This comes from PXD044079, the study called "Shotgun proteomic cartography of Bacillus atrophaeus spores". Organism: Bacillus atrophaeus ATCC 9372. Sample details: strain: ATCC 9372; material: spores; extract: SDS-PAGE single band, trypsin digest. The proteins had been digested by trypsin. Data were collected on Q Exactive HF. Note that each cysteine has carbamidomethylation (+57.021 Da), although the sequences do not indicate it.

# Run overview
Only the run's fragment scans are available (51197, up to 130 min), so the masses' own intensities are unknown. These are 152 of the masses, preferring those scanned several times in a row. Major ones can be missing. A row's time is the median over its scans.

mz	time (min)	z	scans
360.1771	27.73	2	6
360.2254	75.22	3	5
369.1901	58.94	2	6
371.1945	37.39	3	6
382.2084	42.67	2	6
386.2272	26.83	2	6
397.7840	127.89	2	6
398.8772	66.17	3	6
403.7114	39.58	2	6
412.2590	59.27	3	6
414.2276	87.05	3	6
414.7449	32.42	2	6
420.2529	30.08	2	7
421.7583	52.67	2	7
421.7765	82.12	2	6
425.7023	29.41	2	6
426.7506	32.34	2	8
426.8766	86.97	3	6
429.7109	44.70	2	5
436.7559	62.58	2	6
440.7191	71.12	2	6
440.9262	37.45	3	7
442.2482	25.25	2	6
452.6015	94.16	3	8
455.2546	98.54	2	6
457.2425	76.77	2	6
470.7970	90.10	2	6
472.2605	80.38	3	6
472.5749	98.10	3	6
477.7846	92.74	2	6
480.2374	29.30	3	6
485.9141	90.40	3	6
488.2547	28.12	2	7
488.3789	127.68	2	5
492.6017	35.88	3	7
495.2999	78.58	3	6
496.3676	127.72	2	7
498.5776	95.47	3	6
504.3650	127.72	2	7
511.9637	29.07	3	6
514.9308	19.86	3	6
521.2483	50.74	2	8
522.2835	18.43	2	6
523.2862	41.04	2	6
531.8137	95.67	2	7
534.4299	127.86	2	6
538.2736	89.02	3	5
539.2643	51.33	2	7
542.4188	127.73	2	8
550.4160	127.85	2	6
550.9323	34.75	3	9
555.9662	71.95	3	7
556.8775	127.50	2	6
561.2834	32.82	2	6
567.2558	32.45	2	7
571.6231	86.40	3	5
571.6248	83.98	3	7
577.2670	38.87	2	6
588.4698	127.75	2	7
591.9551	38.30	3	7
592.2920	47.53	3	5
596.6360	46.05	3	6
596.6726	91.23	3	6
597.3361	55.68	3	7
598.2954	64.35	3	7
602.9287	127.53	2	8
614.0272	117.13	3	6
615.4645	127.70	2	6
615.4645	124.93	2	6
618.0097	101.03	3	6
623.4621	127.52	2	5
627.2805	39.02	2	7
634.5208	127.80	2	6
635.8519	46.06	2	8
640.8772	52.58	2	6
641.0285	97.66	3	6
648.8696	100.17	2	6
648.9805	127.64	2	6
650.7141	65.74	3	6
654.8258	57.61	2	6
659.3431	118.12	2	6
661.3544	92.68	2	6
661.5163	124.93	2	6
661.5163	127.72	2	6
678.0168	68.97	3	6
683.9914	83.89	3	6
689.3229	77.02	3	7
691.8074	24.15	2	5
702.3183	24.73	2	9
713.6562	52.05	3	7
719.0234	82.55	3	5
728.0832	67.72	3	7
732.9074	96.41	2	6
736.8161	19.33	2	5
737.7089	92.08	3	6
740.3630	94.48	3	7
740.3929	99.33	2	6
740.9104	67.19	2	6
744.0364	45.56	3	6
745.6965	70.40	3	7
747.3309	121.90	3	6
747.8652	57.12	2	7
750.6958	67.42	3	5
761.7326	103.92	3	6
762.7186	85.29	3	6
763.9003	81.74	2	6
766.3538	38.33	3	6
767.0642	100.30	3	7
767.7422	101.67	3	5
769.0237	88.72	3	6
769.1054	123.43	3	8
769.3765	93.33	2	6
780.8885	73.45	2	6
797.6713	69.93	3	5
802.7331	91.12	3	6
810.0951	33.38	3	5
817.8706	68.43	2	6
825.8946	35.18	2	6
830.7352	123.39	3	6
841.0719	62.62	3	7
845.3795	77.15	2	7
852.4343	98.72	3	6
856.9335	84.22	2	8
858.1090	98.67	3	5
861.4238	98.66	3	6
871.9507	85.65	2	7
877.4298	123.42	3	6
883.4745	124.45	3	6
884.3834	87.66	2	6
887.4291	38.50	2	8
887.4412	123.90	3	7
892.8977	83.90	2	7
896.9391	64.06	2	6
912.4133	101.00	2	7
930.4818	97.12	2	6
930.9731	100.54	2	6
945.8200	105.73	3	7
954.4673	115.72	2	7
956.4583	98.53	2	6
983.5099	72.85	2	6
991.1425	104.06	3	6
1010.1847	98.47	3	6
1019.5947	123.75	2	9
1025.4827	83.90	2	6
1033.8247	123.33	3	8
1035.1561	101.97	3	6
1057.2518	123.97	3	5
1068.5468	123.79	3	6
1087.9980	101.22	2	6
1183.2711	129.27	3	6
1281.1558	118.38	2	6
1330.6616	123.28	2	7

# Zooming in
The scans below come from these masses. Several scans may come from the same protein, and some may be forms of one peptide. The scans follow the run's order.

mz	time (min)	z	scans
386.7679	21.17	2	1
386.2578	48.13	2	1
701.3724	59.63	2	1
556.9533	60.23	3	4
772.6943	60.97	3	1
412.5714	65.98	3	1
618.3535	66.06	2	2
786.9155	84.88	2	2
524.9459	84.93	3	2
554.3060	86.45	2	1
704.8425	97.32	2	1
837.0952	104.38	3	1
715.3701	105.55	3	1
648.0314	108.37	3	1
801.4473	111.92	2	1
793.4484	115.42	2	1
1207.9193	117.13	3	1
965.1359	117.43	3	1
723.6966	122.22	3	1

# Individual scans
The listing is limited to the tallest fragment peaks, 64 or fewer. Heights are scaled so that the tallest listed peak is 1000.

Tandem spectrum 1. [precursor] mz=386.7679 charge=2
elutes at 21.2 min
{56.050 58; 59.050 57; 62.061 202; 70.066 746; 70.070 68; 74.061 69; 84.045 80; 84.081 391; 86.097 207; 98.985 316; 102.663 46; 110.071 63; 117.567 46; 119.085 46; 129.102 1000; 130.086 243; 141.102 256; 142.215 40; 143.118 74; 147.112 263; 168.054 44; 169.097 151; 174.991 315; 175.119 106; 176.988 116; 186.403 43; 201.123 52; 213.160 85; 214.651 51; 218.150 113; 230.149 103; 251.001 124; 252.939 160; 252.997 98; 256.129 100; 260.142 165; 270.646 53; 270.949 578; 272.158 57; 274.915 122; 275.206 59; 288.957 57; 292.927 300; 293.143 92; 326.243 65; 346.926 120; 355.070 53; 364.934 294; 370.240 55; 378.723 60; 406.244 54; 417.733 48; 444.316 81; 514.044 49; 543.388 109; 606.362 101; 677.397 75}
Peptide call: TKVLLAK
Assignment confidence: high, 90%
Assigned peaks:
m/z 74.061: a1+
m/z 84.081: K-NH3 immonium
m/z 86.097: L/I immonium
m/z 129.102: y1-H2O+
m/z 130.086: y1-NH3+
m/z 147.112: y1+
m/z 201.123: y2-NH3+
m/z 218.150: y2+
m/z 230.149: b2+
m/z 444.316: y4+
m/z 543.388: y5+

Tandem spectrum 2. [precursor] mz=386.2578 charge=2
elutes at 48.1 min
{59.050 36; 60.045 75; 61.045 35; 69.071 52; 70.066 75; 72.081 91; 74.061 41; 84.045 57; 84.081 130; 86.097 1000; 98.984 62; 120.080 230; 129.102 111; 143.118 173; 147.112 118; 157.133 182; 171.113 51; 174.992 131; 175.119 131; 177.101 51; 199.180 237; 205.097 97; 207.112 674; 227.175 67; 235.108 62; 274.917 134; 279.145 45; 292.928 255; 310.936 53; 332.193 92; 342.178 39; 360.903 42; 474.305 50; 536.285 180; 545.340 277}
Peptide call: ILATVVR
Assignment confidence: high, 90%
Assigned peaks:
m/z 72.081: V immonium
m/z 74.061: T immonium
m/z 86.097: L/I immonium
m/z 175.119: y1+
m/z 199.180: a2+
m/z 227.175: b2+
m/z 474.305: y4+
m/z 545.340: y5+

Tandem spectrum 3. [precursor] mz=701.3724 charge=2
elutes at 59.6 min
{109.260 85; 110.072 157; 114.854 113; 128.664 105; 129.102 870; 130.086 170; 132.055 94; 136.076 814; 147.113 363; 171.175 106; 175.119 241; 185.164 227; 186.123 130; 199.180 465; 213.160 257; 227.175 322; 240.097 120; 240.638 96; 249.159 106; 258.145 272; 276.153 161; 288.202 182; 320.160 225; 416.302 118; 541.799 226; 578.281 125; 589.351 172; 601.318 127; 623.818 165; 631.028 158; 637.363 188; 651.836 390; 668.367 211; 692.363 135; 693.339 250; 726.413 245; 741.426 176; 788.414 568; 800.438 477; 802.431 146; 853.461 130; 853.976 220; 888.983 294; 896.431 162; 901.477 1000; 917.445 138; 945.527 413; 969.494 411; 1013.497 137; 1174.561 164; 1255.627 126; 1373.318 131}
Peptide call: VGYLDQHTVLEK
Assignment confidence: very high, 99%
Assigned peaks:
m/z 110.072: H immonium
m/z 129.102: a2+
m/z 130.086: y1-NH3+
m/z 136.076: Y immonium
m/z 147.113: y1+
m/z 258.145: y2-H2O+
m/z 276.153: y2+
m/z 320.160: b3+
m/z 541.799: y9++
m/z 589.351: y5+
m/z 651.836: y11++
m/z 692.363: precursor-H2O++
m/z 726.413: y6+
m/z 896.431: b8-H2O+
m/z 969.494: y8+
m/z 1013.497: b9+
m/z 1255.627: b11+

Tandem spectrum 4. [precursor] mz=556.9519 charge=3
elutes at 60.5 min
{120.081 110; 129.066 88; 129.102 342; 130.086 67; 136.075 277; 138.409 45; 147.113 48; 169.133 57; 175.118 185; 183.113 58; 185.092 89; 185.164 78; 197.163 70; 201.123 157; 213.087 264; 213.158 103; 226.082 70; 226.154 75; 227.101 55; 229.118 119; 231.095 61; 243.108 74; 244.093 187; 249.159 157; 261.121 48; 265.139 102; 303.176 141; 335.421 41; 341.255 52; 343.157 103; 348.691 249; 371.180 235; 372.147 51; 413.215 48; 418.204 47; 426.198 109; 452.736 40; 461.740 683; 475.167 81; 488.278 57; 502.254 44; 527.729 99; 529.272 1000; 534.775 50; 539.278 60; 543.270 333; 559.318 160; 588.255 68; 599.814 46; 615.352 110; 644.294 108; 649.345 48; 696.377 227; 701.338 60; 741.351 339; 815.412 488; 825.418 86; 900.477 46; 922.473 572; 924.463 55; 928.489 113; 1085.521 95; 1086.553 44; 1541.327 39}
Peptide call: GANEVLYPEHAEALR
Assignment confidence: very high, 99%
Assigned peaks:
m/z 129.066: b2+
m/z 136.075: Y immonium
m/z 175.118: y1+
m/z 226.082: b3-NH3+
m/z 243.108: b3+
m/z 343.157: internal NEV
m/z 348.691: y6++
m/z 372.147: b4+
m/z 413.215: y7++
m/z 452.736: y8-H2O++
m/z 461.740: y8++
m/z 488.278: y4+
m/z 543.270: y9++
m/z 559.318: y5+
m/z 599.814: y10++
m/z 649.345: y11++
m/z 696.377: y6+
m/z 825.418: y7+
m/z 922.473: y8+
m/z 1085.521: y9+
Probable second peptide in the scan: KVLTEEDLPDPEQR (3+), giving y2+ 303.176, b3+ 341.255, y4+ 529.272, y5+ 644.294, y6+ 741.351, b7+ 815.412, b8+ 928.489

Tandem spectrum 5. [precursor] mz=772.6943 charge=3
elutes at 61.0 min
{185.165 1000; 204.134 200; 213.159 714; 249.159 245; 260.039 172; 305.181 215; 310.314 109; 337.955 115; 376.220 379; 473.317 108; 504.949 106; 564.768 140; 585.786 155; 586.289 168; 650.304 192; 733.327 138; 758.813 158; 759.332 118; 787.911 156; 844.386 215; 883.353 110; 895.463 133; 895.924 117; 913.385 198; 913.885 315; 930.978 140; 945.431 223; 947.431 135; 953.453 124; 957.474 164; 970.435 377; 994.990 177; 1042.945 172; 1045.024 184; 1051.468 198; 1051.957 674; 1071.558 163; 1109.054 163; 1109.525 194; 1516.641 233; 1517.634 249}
Peptide call: none found

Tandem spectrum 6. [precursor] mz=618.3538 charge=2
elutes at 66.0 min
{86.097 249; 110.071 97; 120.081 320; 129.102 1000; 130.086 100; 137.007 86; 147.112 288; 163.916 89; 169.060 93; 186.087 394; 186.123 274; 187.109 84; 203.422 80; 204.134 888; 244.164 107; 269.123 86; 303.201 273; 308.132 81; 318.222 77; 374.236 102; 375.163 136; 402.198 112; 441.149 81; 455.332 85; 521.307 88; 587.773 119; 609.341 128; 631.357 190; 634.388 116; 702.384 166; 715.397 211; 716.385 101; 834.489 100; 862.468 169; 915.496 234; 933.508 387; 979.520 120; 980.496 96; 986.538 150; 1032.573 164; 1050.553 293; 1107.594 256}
Peptide call: KGTDVTLFAVGK
Assignment confidence: very high, 99%
Assigned peaks:
m/z 86.097: L/I immonium
m/z 120.081: F immonium
m/z 129.102: y1-H2O+
m/z 130.086: y1-NH3+
m/z 147.112: y1+
m/z 186.123: b2+
m/z 187.109: y2-NH3+
m/z 204.134: y2+
m/z 303.201: y3+
m/z 374.236: y4+
m/z 402.198: b4+
m/z 521.307: y5+
m/z 609.341: precursor-H2O++
m/z 634.388: y6+
m/z 715.397: b7+
m/z 862.468: b8+
m/z 915.496: b9-H2O+
m/z 933.508: b9+
m/z 1032.573: b10+
m/z 1107.594: y11+

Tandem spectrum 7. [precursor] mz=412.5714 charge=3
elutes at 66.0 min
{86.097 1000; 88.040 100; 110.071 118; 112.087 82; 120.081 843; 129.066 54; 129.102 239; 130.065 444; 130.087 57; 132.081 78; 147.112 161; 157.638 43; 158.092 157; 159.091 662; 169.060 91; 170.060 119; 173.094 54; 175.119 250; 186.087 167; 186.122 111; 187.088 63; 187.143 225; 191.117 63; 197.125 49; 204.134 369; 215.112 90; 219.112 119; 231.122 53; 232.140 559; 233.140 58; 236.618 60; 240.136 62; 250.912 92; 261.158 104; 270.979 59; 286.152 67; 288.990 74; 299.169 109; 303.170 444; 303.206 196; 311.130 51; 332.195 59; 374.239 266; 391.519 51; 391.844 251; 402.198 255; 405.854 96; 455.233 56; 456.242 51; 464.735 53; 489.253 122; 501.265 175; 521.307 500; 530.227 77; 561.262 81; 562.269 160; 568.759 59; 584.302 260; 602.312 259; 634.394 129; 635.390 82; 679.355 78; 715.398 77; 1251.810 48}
The same neutral mass as scan 6, in a different charge state and at about the same time. Shared peaks include that scan's b4+, b7+, y1+, y2+, y3+, y4+, y5+ and y6+.
Peptide call: KGTDVTLFAVGK
Assignment confidence: very high, 99%
Assigned peaks:
m/z 86.097: L/I immonium
m/z 88.040: D immonium
m/z 120.081: F immonium
m/z 129.102: y1-H2O+
m/z 130.087: y1-NH3+
m/z 147.112: y1+
m/z 186.122: b2+
m/z 191.117: internal FA-CO
m/z 204.134: y2+
m/z 219.112: internal FA
m/z 261.158: y5++
m/z 303.206: y3+
m/z 332.195: internal LFA
m/z 374.239: y4+
m/z 402.198: b4+
m/z 501.265: b5+
m/z 521.307: y5+
m/z 584.302: b6-H2O+
m/z 602.312: b6+
m/z 634.394: y6+
m/z 715.398: b7+

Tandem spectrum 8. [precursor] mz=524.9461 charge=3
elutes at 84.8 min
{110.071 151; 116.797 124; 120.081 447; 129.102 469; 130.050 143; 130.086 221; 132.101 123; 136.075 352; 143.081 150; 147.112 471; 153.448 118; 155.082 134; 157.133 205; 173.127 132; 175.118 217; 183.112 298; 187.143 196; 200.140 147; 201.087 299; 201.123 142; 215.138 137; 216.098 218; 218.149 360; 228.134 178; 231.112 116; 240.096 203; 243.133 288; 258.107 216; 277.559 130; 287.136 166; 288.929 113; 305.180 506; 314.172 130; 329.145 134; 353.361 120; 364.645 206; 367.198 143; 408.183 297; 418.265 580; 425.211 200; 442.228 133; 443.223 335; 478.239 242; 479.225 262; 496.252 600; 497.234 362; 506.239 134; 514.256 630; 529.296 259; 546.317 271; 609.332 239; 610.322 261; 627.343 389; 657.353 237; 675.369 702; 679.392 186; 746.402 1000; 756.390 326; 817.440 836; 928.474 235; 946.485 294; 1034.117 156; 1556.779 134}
Peptide call: QVNTALEAAEQLSAK
Assignment confidence: very high, 99%
Assigned peaks:
m/z 129.102: y1-H2O+
m/z 130.086: y1-NH3+
m/z 143.081: internal AA
m/z 147.112: y1+
m/z 200.140: a2+
m/z 201.087: internal EA
m/z 201.123: y2-NH3+
m/z 215.138: internal LE-CO
m/z 216.098: internal NT
m/z 218.149: y2+
m/z 228.134: b2+
m/z 240.096: internal EQ-H2O
m/z 243.133: internal LE
m/z 258.107: internal EQ
m/z 287.136: internal NTA
m/z 305.180: y3+
m/z 314.172: internal ALE
m/z 329.145: internal AEQ
m/z 418.265: y4+
m/z 425.211: b4-H2O+
m/z 442.228: internal AEQL
m/z 443.223: b4+
m/z 496.252: b5-H2O+
m/z 497.234: b5-NH3+
m/z 514.256: b5+
m/z 529.296: y5-NH3+
m/z 546.317: y5+
m/z 609.332: b6-H2O+
m/z 610.322: b6-NH3+
m/z 627.343: b6+
m/z 657.353: y6-H2O+
m/z 675.369: y6+
m/z 746.402: y7+
m/z 756.390: b7+
m/z 817.440: y8+
m/z 928.474: y9-H2O+
m/z 946.485: y9+

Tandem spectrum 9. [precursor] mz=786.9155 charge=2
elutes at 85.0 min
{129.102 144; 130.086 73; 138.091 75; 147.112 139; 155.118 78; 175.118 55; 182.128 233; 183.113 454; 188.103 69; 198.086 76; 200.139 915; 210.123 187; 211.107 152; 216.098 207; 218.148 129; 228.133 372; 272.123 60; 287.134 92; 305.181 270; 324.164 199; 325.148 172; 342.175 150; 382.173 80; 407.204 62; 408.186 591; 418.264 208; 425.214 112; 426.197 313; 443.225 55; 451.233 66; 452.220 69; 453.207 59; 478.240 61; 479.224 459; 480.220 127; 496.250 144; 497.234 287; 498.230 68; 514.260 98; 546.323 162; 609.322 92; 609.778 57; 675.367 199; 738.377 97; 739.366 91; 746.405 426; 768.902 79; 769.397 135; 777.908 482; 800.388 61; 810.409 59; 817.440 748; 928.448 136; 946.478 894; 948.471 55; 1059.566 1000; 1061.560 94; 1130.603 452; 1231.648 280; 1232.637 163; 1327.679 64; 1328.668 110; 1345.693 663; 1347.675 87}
The same neutral mass as scan 8, in a different charge state and at about the same time. The peaks in common include scan 8's y2+, y3+, y4+, y5+, y6+, y7+, y8+ and y9+.
Peptide call: QVNTALEAAEQLSAK
Assignment confidence: very high, 99%
Assigned peaks:
m/z 129.102: y1-H2O+
m/z 130.086: y1-NH3+
m/z 147.112: y1+
m/z 188.103: internal NT-CO
m/z 198.086: internal NT-H2O
m/z 200.139: a2+
m/z 210.123: b2-H2O+
m/z 211.107: b2-NH3+
m/z 216.098: internal NT
m/z 218.148: y2+
m/z 228.133: b2+
m/z 272.123: internal EAA
m/z 287.134: internal NTA
m/z 305.181: y3+
m/z 324.164: b3-H2O+
m/z 325.148: b3-NH3+
m/z 342.175: b3+
m/z 418.264: y4+
m/z 425.214: b4-H2O+
m/z 426.197: b4-NH3+
m/z 443.225: b4+
m/z 496.250: b5-H2O+
m/z 497.234: b5-NH3+
m/z 514.260: b5+
m/z 546.323: y5+
m/z 675.367: y6+
m/z 738.377: b7-H2O+
m/z 739.366: b7-NH3+
m/z 746.405: y7+
m/z 777.908: precursor-H2O++
m/z 817.440: y8+
m/z 946.478: y9+
m/z 1059.566: y10+
m/z 1130.603: y11+
m/z 1231.648: y12+
m/z 1327.679: y13-H2O+
m/z 1328.668: y13-NH3+
m/z 1345.693: y13+

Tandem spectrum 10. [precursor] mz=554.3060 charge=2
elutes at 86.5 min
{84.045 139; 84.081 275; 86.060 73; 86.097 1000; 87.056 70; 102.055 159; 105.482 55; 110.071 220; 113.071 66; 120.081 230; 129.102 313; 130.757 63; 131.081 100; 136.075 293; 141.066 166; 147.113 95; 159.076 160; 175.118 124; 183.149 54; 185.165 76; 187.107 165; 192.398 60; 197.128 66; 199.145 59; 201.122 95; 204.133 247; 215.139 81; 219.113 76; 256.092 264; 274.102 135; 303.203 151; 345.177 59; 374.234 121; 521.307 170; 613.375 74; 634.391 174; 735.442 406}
Against scan 7, the neutral mass is about 128.09 Da lighter. Recurring here: that scan's y1+, y2+, y3+, y5+ and y6+. Moved by the same mass: that scan's b4+ to 274.102 (b3+ here).
Peptide call: GTDVTLFAVGK
Assignment confidence: very high, 99%
Assigned peaks:
m/z 84.081: K-NH3 immonium
m/z 86.097: L/I immonium
m/z 120.081: F immonium
m/z 129.102: y1-H2O+
m/z 131.081: a2+
m/z 141.066: b2-H2O+
m/z 147.113: y1+
m/z 159.076: b2+
m/z 187.107: y2-NH3+
m/z 197.128: internal TL-H2O
m/z 201.122: internal VT
m/z 204.133: y2+
m/z 215.139: internal TL
m/z 219.113: internal FA
m/z 256.092: b3-H2O+
m/z 274.102: b3+
m/z 303.203: y3+
m/z 521.307: y5+
m/z 634.391: y6+
m/z 735.442: y7+

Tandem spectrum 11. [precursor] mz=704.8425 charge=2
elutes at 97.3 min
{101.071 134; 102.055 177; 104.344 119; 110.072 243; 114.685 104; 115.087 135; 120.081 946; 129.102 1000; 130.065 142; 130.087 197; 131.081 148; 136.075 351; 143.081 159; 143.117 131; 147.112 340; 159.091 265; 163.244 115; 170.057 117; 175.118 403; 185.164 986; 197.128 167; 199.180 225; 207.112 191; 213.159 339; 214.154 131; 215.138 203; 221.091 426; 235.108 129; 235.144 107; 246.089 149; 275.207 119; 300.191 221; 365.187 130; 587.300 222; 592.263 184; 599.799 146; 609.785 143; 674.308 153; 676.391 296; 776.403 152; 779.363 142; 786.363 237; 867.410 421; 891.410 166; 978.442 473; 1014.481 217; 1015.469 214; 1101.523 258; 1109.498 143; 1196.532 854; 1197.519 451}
Peptide call: IVSMSDAINEAMK
Assignment confidence: very high, 99%
Assigned peaks:
m/z 102.055: E immonium
m/z 129.102: y1-H2O+
m/z 130.087: y1-NH3+
m/z 147.112: y1+
m/z 185.164: a2+
m/z 213.159: b2+
m/z 300.191: b3+
m/z 776.403: y7+
m/z 891.410: y8+
m/z 978.442: y9+
m/z 1109.498: y10+
m/z 1196.532: y11+

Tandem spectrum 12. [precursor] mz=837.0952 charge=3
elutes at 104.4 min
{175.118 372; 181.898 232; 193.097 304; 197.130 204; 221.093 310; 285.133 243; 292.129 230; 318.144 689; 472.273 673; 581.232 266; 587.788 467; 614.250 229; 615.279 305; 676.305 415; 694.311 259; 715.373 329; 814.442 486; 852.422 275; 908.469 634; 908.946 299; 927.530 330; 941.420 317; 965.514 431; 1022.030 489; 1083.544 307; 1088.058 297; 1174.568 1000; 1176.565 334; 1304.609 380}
Peptide call: STFMNIITGKLEPDEGKVEWSK
Assignment confidence: low, 60%
Other contenders: something unlisted, low, 40%
Assigned peaks:
m/z 318.144: b3-H2O+
m/z 581.232: b5+
m/z 587.788: y10++
m/z 676.305: b6-H2O+
m/z 694.311: b6+
m/z 908.469: b8+
m/z 1022.030: y18++
m/z 1174.568: y10+

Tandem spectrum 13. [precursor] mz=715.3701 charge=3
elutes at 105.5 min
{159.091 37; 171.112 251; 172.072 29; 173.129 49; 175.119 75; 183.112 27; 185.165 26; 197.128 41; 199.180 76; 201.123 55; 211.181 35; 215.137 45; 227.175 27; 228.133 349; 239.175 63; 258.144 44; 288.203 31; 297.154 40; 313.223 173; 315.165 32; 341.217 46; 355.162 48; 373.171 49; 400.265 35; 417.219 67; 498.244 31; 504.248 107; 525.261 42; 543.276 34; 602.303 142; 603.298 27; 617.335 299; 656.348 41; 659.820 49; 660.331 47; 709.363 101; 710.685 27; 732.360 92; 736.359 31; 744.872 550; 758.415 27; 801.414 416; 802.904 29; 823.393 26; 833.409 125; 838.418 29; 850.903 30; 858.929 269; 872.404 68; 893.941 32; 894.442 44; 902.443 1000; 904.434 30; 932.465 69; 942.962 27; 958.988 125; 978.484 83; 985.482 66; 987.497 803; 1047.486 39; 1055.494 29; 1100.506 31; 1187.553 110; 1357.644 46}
Peptide call: GLGLSDIGLDRDVTDLSGGQR
Assignment confidence: very high, 99%
Assigned peaks:
m/z 171.112: b2+
m/z 173.129: internal LS-CO
m/z 175.119: y1+
m/z 183.112: internal LS-H2O
m/z 201.123: internal LS
m/z 228.133: b3+
m/z 258.144: internal GLS
m/z 313.223: a4+
m/z 315.165: internal LSGG
m/z 341.217: b4+
m/z 373.171: internal GLSD
m/z 417.219: y4+
m/z 504.248: y5+
m/z 525.261: b6-H2O+
m/z 543.276: b6+
m/z 602.303: y11++
m/z 617.335: y6+
m/z 659.820: y12++
m/z 709.363: precursor-H2O+++
m/z 732.360: y7+
m/z 736.359: y14-NH3++
m/z 744.872: y14++
m/z 801.414: y15++
m/z 833.409: y8+
m/z 858.929: y16++
m/z 902.443: y17++
m/z 958.988: y18++
m/z 978.484: y19-H2O++
m/z 985.482: b20++
m/z 987.497: y19++

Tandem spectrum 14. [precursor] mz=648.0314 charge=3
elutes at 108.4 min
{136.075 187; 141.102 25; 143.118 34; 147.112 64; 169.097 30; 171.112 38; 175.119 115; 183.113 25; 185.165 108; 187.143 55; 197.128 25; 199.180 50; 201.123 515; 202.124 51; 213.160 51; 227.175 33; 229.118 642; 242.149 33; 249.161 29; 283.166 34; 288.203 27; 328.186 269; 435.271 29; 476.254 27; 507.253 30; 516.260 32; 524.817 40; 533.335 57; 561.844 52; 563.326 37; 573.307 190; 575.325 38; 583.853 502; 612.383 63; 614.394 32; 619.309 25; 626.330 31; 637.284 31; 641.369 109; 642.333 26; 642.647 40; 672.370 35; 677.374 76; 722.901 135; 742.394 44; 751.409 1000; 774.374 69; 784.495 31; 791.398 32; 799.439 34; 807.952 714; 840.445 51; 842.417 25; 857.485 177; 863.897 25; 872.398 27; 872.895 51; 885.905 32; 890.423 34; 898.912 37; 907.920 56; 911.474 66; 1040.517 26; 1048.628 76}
Peptide call: DLVIGYDTPLSRPLNLR
Assignment confidence: very high, 99%
Assigned peaks:
m/z 136.075: Y immonium
m/z 143.118: internal IG-CO
m/z 171.112: internal IG
m/z 175.119: y1+
m/z 185.165: internal LV-CO
m/z 201.123: a2+
m/z 213.160: internal LV
m/z 229.118: b2+
m/z 288.203: y2+
m/z 328.186: b3+
m/z 524.817: y9-NH3++
m/z 533.335: y9++
m/z 583.853: y10++
m/z 612.383: y5+
m/z 641.369: y11++
m/z 722.901: y12++
m/z 751.409: y13++
m/z 799.439: y14-NH3++
m/z 807.952: y14++
m/z 857.485: y15++
m/z 1048.628: y9-NH3+

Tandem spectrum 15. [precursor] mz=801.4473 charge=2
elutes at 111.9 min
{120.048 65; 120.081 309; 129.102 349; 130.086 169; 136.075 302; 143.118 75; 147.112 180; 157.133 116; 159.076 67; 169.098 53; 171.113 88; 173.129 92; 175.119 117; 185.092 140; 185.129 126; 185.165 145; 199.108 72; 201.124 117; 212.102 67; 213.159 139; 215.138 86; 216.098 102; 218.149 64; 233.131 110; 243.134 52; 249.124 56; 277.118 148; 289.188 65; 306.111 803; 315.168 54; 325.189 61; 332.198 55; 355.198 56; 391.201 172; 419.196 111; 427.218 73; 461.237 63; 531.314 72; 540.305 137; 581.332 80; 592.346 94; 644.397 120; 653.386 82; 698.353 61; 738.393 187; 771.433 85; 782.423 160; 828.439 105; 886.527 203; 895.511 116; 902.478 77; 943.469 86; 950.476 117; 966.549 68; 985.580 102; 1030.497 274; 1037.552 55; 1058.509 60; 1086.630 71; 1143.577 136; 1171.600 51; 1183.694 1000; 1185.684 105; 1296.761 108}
Peptide call: TGM(ox)LPTVEIIELAAK
Assignment confidence: very high, 99%
Assigned peaks:
m/z 129.102: y1-H2O+
m/z 130.086: y1-NH3+
m/z 147.112: y1+
m/z 159.076: b2+
m/z 201.124: y2-NH3+
m/z 218.149: y2+
m/z 289.188: y3+
m/z 306.111: b3+
m/z 355.198: b4-CH4SO+
m/z 391.201: a4+
m/z 419.196: b4+
m/z 427.218: internal PTVE
m/z 531.314: y5+
m/z 540.305: internal PTVEI
m/z 592.346: y11++
m/z 644.397: y6+
m/z 653.386: internal PTVEII
m/z 698.353: b7-H2O+
m/z 886.527: y8+
m/z 985.580: y9+
m/z 1086.630: y10+
m/z 1183.694: y11+
m/z 1296.761: y12+

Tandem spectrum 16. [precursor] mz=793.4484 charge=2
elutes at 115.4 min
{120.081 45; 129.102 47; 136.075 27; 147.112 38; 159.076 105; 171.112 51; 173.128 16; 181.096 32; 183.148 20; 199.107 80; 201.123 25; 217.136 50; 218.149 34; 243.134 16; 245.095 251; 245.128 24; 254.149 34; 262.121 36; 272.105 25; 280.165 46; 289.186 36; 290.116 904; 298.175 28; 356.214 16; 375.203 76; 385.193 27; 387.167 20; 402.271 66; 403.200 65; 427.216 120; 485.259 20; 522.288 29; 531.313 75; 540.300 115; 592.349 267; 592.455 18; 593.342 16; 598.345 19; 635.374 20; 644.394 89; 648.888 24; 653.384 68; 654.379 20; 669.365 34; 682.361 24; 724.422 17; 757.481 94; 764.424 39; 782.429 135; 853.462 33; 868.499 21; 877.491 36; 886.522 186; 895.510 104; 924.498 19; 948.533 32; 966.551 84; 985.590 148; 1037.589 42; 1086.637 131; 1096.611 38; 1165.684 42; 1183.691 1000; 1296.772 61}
Against scan 15, this peptide measures about 16.00 Da lighter. The peaks in common include scan 15's y5+, y6+, y8+, y9+, y10+, y11+, y11++ and y12+. Shifted by that mass: scan 15's b3+ to 290.116, b4+ to 403.200.
Peptide call: TGMLPTVEIIELAAK
Assignment confidence: very high, 99%
Assigned peaks:
m/z 129.102: y1-H2O+
m/z 147.112: y1+
m/z 159.076: b2+
m/z 171.112: internal PT-CO
m/z 181.096: internal PT-H2O
m/z 199.107: internal PT
m/z 201.123: y2-NH3+
m/z 218.149: y2+
m/z 243.134: internal EI
m/z 262.121: a3+
m/z 272.105: b3-H2O+
m/z 280.165: internal PTV-H2O
m/z 289.186: y3+
m/z 290.116: b3+
m/z 298.175: internal PTV
m/z 356.214: internal EII
m/z 375.203: a4+
m/z 385.193: b4-H2O+
m/z 402.271: y4+
m/z 403.200: b4+
m/z 427.216: internal PTVE
m/z 485.259: internal EIIE
m/z 531.313: y5+
m/z 540.300: internal PTVEI
m/z 592.349: y11++
m/z 644.394: y6+
m/z 648.888: y12++
m/z 653.384: internal PTVEII
m/z 682.361: b7-H2O+
m/z 757.481: y7+
m/z 886.522: y8+
m/z 985.590: y9+
m/z 1086.637: y10+
m/z 1165.684: y11-H2O+
m/z 1183.691: y11+
m/z 1296.772: y12+

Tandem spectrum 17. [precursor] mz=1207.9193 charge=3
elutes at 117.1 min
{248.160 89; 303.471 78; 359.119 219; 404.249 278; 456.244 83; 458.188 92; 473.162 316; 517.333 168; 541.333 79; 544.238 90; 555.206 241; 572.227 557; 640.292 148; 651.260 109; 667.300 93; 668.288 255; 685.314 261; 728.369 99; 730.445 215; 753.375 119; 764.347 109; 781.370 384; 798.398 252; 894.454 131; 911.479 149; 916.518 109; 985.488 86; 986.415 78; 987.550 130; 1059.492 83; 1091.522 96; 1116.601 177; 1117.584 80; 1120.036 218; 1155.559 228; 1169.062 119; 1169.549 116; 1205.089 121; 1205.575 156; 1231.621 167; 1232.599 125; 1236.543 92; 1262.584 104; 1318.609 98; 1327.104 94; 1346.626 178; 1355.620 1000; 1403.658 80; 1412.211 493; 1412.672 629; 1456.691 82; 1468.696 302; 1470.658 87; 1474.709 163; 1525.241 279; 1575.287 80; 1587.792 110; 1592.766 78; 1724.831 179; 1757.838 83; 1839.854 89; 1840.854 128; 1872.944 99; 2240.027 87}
Peptide call: NDENVLLIGEDVAGGADVDHLQDDEAWGGVLGVTK selected as M+1
Assignment confidence: very high, 99%
Assigned peaks:
m/z 248.160: y2+
m/z 359.119: b3+
m/z 404.249: y4+
m/z 456.244: internal ENVL
m/z 458.188: internal DENV
m/z 473.162: b4+
m/z 517.333: y5+
m/z 555.206: b5-NH3+
m/z 572.227: b5+
m/z 667.300: b6-H2O+
m/z 668.288: b6-NH3+
m/z 685.314: b6+
m/z 730.445: y8+
m/z 781.370: b7-NH3+
m/z 798.398: b7+
m/z 894.454: b8-NH3+
m/z 911.479: b8+
m/z 916.518: y9+
m/z 987.550: y10+
m/z 1091.522: y21++
m/z 1116.601: y11+
m/z 1120.036: y22++
m/z 1155.559: y23++
m/z 1205.089: y24++
m/z 1231.621: y12+
m/z 1262.584: y25++
m/z 1318.609: y26-NH3++
m/z 1327.104: y26++
m/z 1346.626: y27-H2O++
m/z 1355.620: y27++
m/z 1403.658: y28-NH3++
m/z 1456.691: y14-H2O+
m/z 1468.696: y29++
m/z 1474.709: y14+
m/z 1525.241: y30++
m/z 1587.792: y15+
m/z 1724.831: y16+
m/z 1839.854: y17+
m/z 1840.854: y17+ iso1

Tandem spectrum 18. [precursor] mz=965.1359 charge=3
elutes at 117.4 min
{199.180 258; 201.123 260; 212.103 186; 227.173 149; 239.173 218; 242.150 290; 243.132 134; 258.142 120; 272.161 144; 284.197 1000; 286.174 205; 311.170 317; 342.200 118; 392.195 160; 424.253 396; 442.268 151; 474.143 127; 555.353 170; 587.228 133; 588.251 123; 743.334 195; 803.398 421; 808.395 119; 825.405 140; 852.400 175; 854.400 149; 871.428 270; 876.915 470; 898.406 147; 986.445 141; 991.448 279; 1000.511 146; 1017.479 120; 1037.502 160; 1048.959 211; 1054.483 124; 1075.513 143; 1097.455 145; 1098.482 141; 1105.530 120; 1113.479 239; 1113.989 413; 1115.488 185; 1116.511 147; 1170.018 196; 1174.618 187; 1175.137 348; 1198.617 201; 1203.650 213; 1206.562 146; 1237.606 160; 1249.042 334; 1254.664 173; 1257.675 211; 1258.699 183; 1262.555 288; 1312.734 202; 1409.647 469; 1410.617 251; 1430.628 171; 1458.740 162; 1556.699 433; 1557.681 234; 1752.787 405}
Peptide call: GLLLSAIEDNDPVFFFEDKTSYNMK
Assignment confidence: very high, 99%
Assigned peaks:
m/z 284.197: b3+
m/z 392.195: y3+
m/z 474.143: internal EDND
m/z 555.353: b6+
m/z 743.334: y6+
m/z 854.400: y7-NH3+
m/z 871.428: y7+
m/z 876.915: y14++
m/z 986.445: y8+
m/z 991.448: y16++
m/z 1048.959: y17++
m/z 1098.482: y9-NH3+
m/z 1113.479: y18++
m/z 1113.989: y18++ iso1
m/z 1115.488: y9+
m/z 1170.018: y19++
m/z 1249.042: y21++
m/z 1262.555: y10+
m/z 1409.647: y11+
m/z 1556.699: y12+
m/z 1752.787: y14+

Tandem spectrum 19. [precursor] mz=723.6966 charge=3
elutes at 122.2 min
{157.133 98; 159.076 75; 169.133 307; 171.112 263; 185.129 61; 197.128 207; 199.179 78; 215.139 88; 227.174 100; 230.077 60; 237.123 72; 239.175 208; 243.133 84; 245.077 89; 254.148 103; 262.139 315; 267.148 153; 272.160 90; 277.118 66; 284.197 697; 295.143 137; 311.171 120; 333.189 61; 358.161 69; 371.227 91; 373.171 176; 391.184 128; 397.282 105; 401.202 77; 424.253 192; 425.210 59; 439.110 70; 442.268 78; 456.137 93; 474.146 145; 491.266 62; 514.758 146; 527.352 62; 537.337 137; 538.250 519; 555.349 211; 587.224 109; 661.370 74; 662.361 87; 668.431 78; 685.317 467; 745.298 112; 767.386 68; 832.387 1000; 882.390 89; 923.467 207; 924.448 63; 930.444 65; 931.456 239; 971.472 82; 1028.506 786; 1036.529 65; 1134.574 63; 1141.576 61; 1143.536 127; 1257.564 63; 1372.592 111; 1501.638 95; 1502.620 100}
Relative to scan 18, this peptide measures about 724.32 Da lighter. Recurring here: scan 18's b3+ and b6+. Moved by the same mass, divided by the ion's charge: scan 18's y10+ to 538.250 (y4+ here), y11+ to 685.317 (y5+ here), y12+ to 832.387 (y6+ here), y14++ to 514.758 (y8++ here).
Peptide call: GLLLSAIEDNDPVFFFEDK
Assignment confidence: very high, 99%
Assigned peaks:
m/z 157.133: internal AI-CO
m/z 159.076: internal SA
m/z 169.133: internal PV-CO
m/z 171.112: b2+
m/z 185.129: internal AI
m/z 197.128: internal PV
m/z 199.179: internal LL-CO
m/z 215.139: internal IE-CO
m/z 227.174: internal LL
m/z 230.077: internal DN
m/z 243.133: internal IE
m/z 245.077: internal ED
m/z 254.148: internal LSA-H2O
m/z 262.139: y2+
m/z 267.148: internal FF-CO
m/z 272.160: internal LSA
m/z 277.118: internal FE
m/z 284.197: b3+
m/z 295.143: internal FF
m/z 358.161: internal IED
m/z 373.171: y3-H2O+
m/z 391.184: y3+
m/z 397.282: b4+
m/z 401.202: internal SAIE
m/z 474.146: internal EDND
m/z 491.266: internal PVFF
m/z 514.758: y8++
m/z 527.352: a6+
m/z 537.337: b6-H2O+
m/z 538.250: y4+
m/z 555.349: b6+
m/z 668.431: b7+
m/z 685.317: y5+
m/z 832.387: y6+
m/z 931.456: y7+
m/z 1028.506: y8+
m/z 1141.576: b11+
m/z 1143.536: y9+
m/z 1257.564: y10+
m/z 1372.592: y11+
m/z 1501.638: y12+

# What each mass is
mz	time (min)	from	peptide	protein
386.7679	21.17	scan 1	TKVLLAK	ABC efflux transporter ATP-binding protein (A0ABN3Z5I5)
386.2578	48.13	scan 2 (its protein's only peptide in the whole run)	ILATVVR	fliF (rests on one peptide)
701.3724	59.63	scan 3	VGYLDQHTVLEK	ABC efflux transporter ATP-binding protein (A0ABN3Z5I5)
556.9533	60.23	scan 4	GANEVLYPEHAEALR	pyridoxal kinase (A0ABM5M2L7)
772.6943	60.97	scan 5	not assigned	-
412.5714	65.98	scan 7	KGTDVTLFAVGK	Acetoin dehydrogenase E1 component TPP-dependent subunit beta (A0ABM5LTX2)
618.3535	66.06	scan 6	KGTDVTLFAVGK	Acetoin dehydrogenase E1 component TPP-dependent subunit beta (A0ABM5LTX2)
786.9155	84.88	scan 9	QVNTALEAAEQLSAK	Acetoin dehydrogenase E1 component TPP-dependent subunit beta (A0ABM5LTX2)
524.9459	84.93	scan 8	QVNTALEAAEQLSAK	Acetoin dehydrogenase E1 component TPP-dependent subunit beta (A0ABM5LTX2)
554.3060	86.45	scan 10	GTDVTLFAVGK	Acetoin dehydrogenase E1 component TPP-dependent subunit beta (A0ABM5LTX2)
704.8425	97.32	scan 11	IVSMSDAINEAMK	Acetoin dehydrogenase E1 component TPP-dependent subunit beta (A0ABM5LTX2)
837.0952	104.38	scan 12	STFMNIITGKLEPDEGKVEWSK (uncertain)	ABC efflux transporter ATP-binding protein (A0ABN3Z5I5), if the peptide is right
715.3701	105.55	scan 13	GLGLSDIGLDRDVTDLSGGQR	ABC efflux transporter ATP-binding protein (A0ABN3Z5I5)
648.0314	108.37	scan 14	DLVIGYDTPLSRPLNLR	ABC efflux transporter ATP-binding protein (A0ABN3Z5I5)
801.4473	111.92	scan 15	TGM(ox)LPTVEIIELAAK	pyridoxal kinase (A0ABM5M2L7)
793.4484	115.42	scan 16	TGMLPTVEIIELAAK	pyridoxal kinase (A0ABM5M2L7)
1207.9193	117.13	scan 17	NDENVLLIGEDVAGGADVDHLQDDEAWGGVLGVTK selected as M+1	Acetoin dehydrogenase E1 component TPP-dependent subunit beta (A0ABM5LTX2)
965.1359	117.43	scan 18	GLLLSAIEDNDPVFFFEDKTSYNMK	Acetoin dehydrogenase E1 component TPP-dependent subunit beta (A0ABM5LTX2)
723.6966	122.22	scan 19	GLLLSAIEDNDPVFFFEDK	Acetoin dehydrogenase E1 component TPP-dependent subunit beta (A0ABM5LTX2)

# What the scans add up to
- Scans 1, 3, 13 and 14: 4 peptides of ABC efflux transporter ATP-binding protein (BATR1942_01305, A0ABN3Z5I5). These scans cover residues 68-79, 148-175 and 330-346 of its 518 residues. Scan 12 may belong here too.
- Scans 4, 15 and 16: 2 peptides of pyridoxal kinase (BATR1942_16900, A0ABM5M2L7). These scans cover residues 80-94 and 114-128 of its 270 residues.
- Scans 6, 7, 8, 9, 10, 11, 17, 18 and 19: 7 peptides of Acetoin dehydrogenase E1 component TPP-dependent subunit beta (BATR1942_01645, A0ABM5LTX2). These scans cover residues 4-16, 21-55, 169-193 and 213-239 of its 342 residues.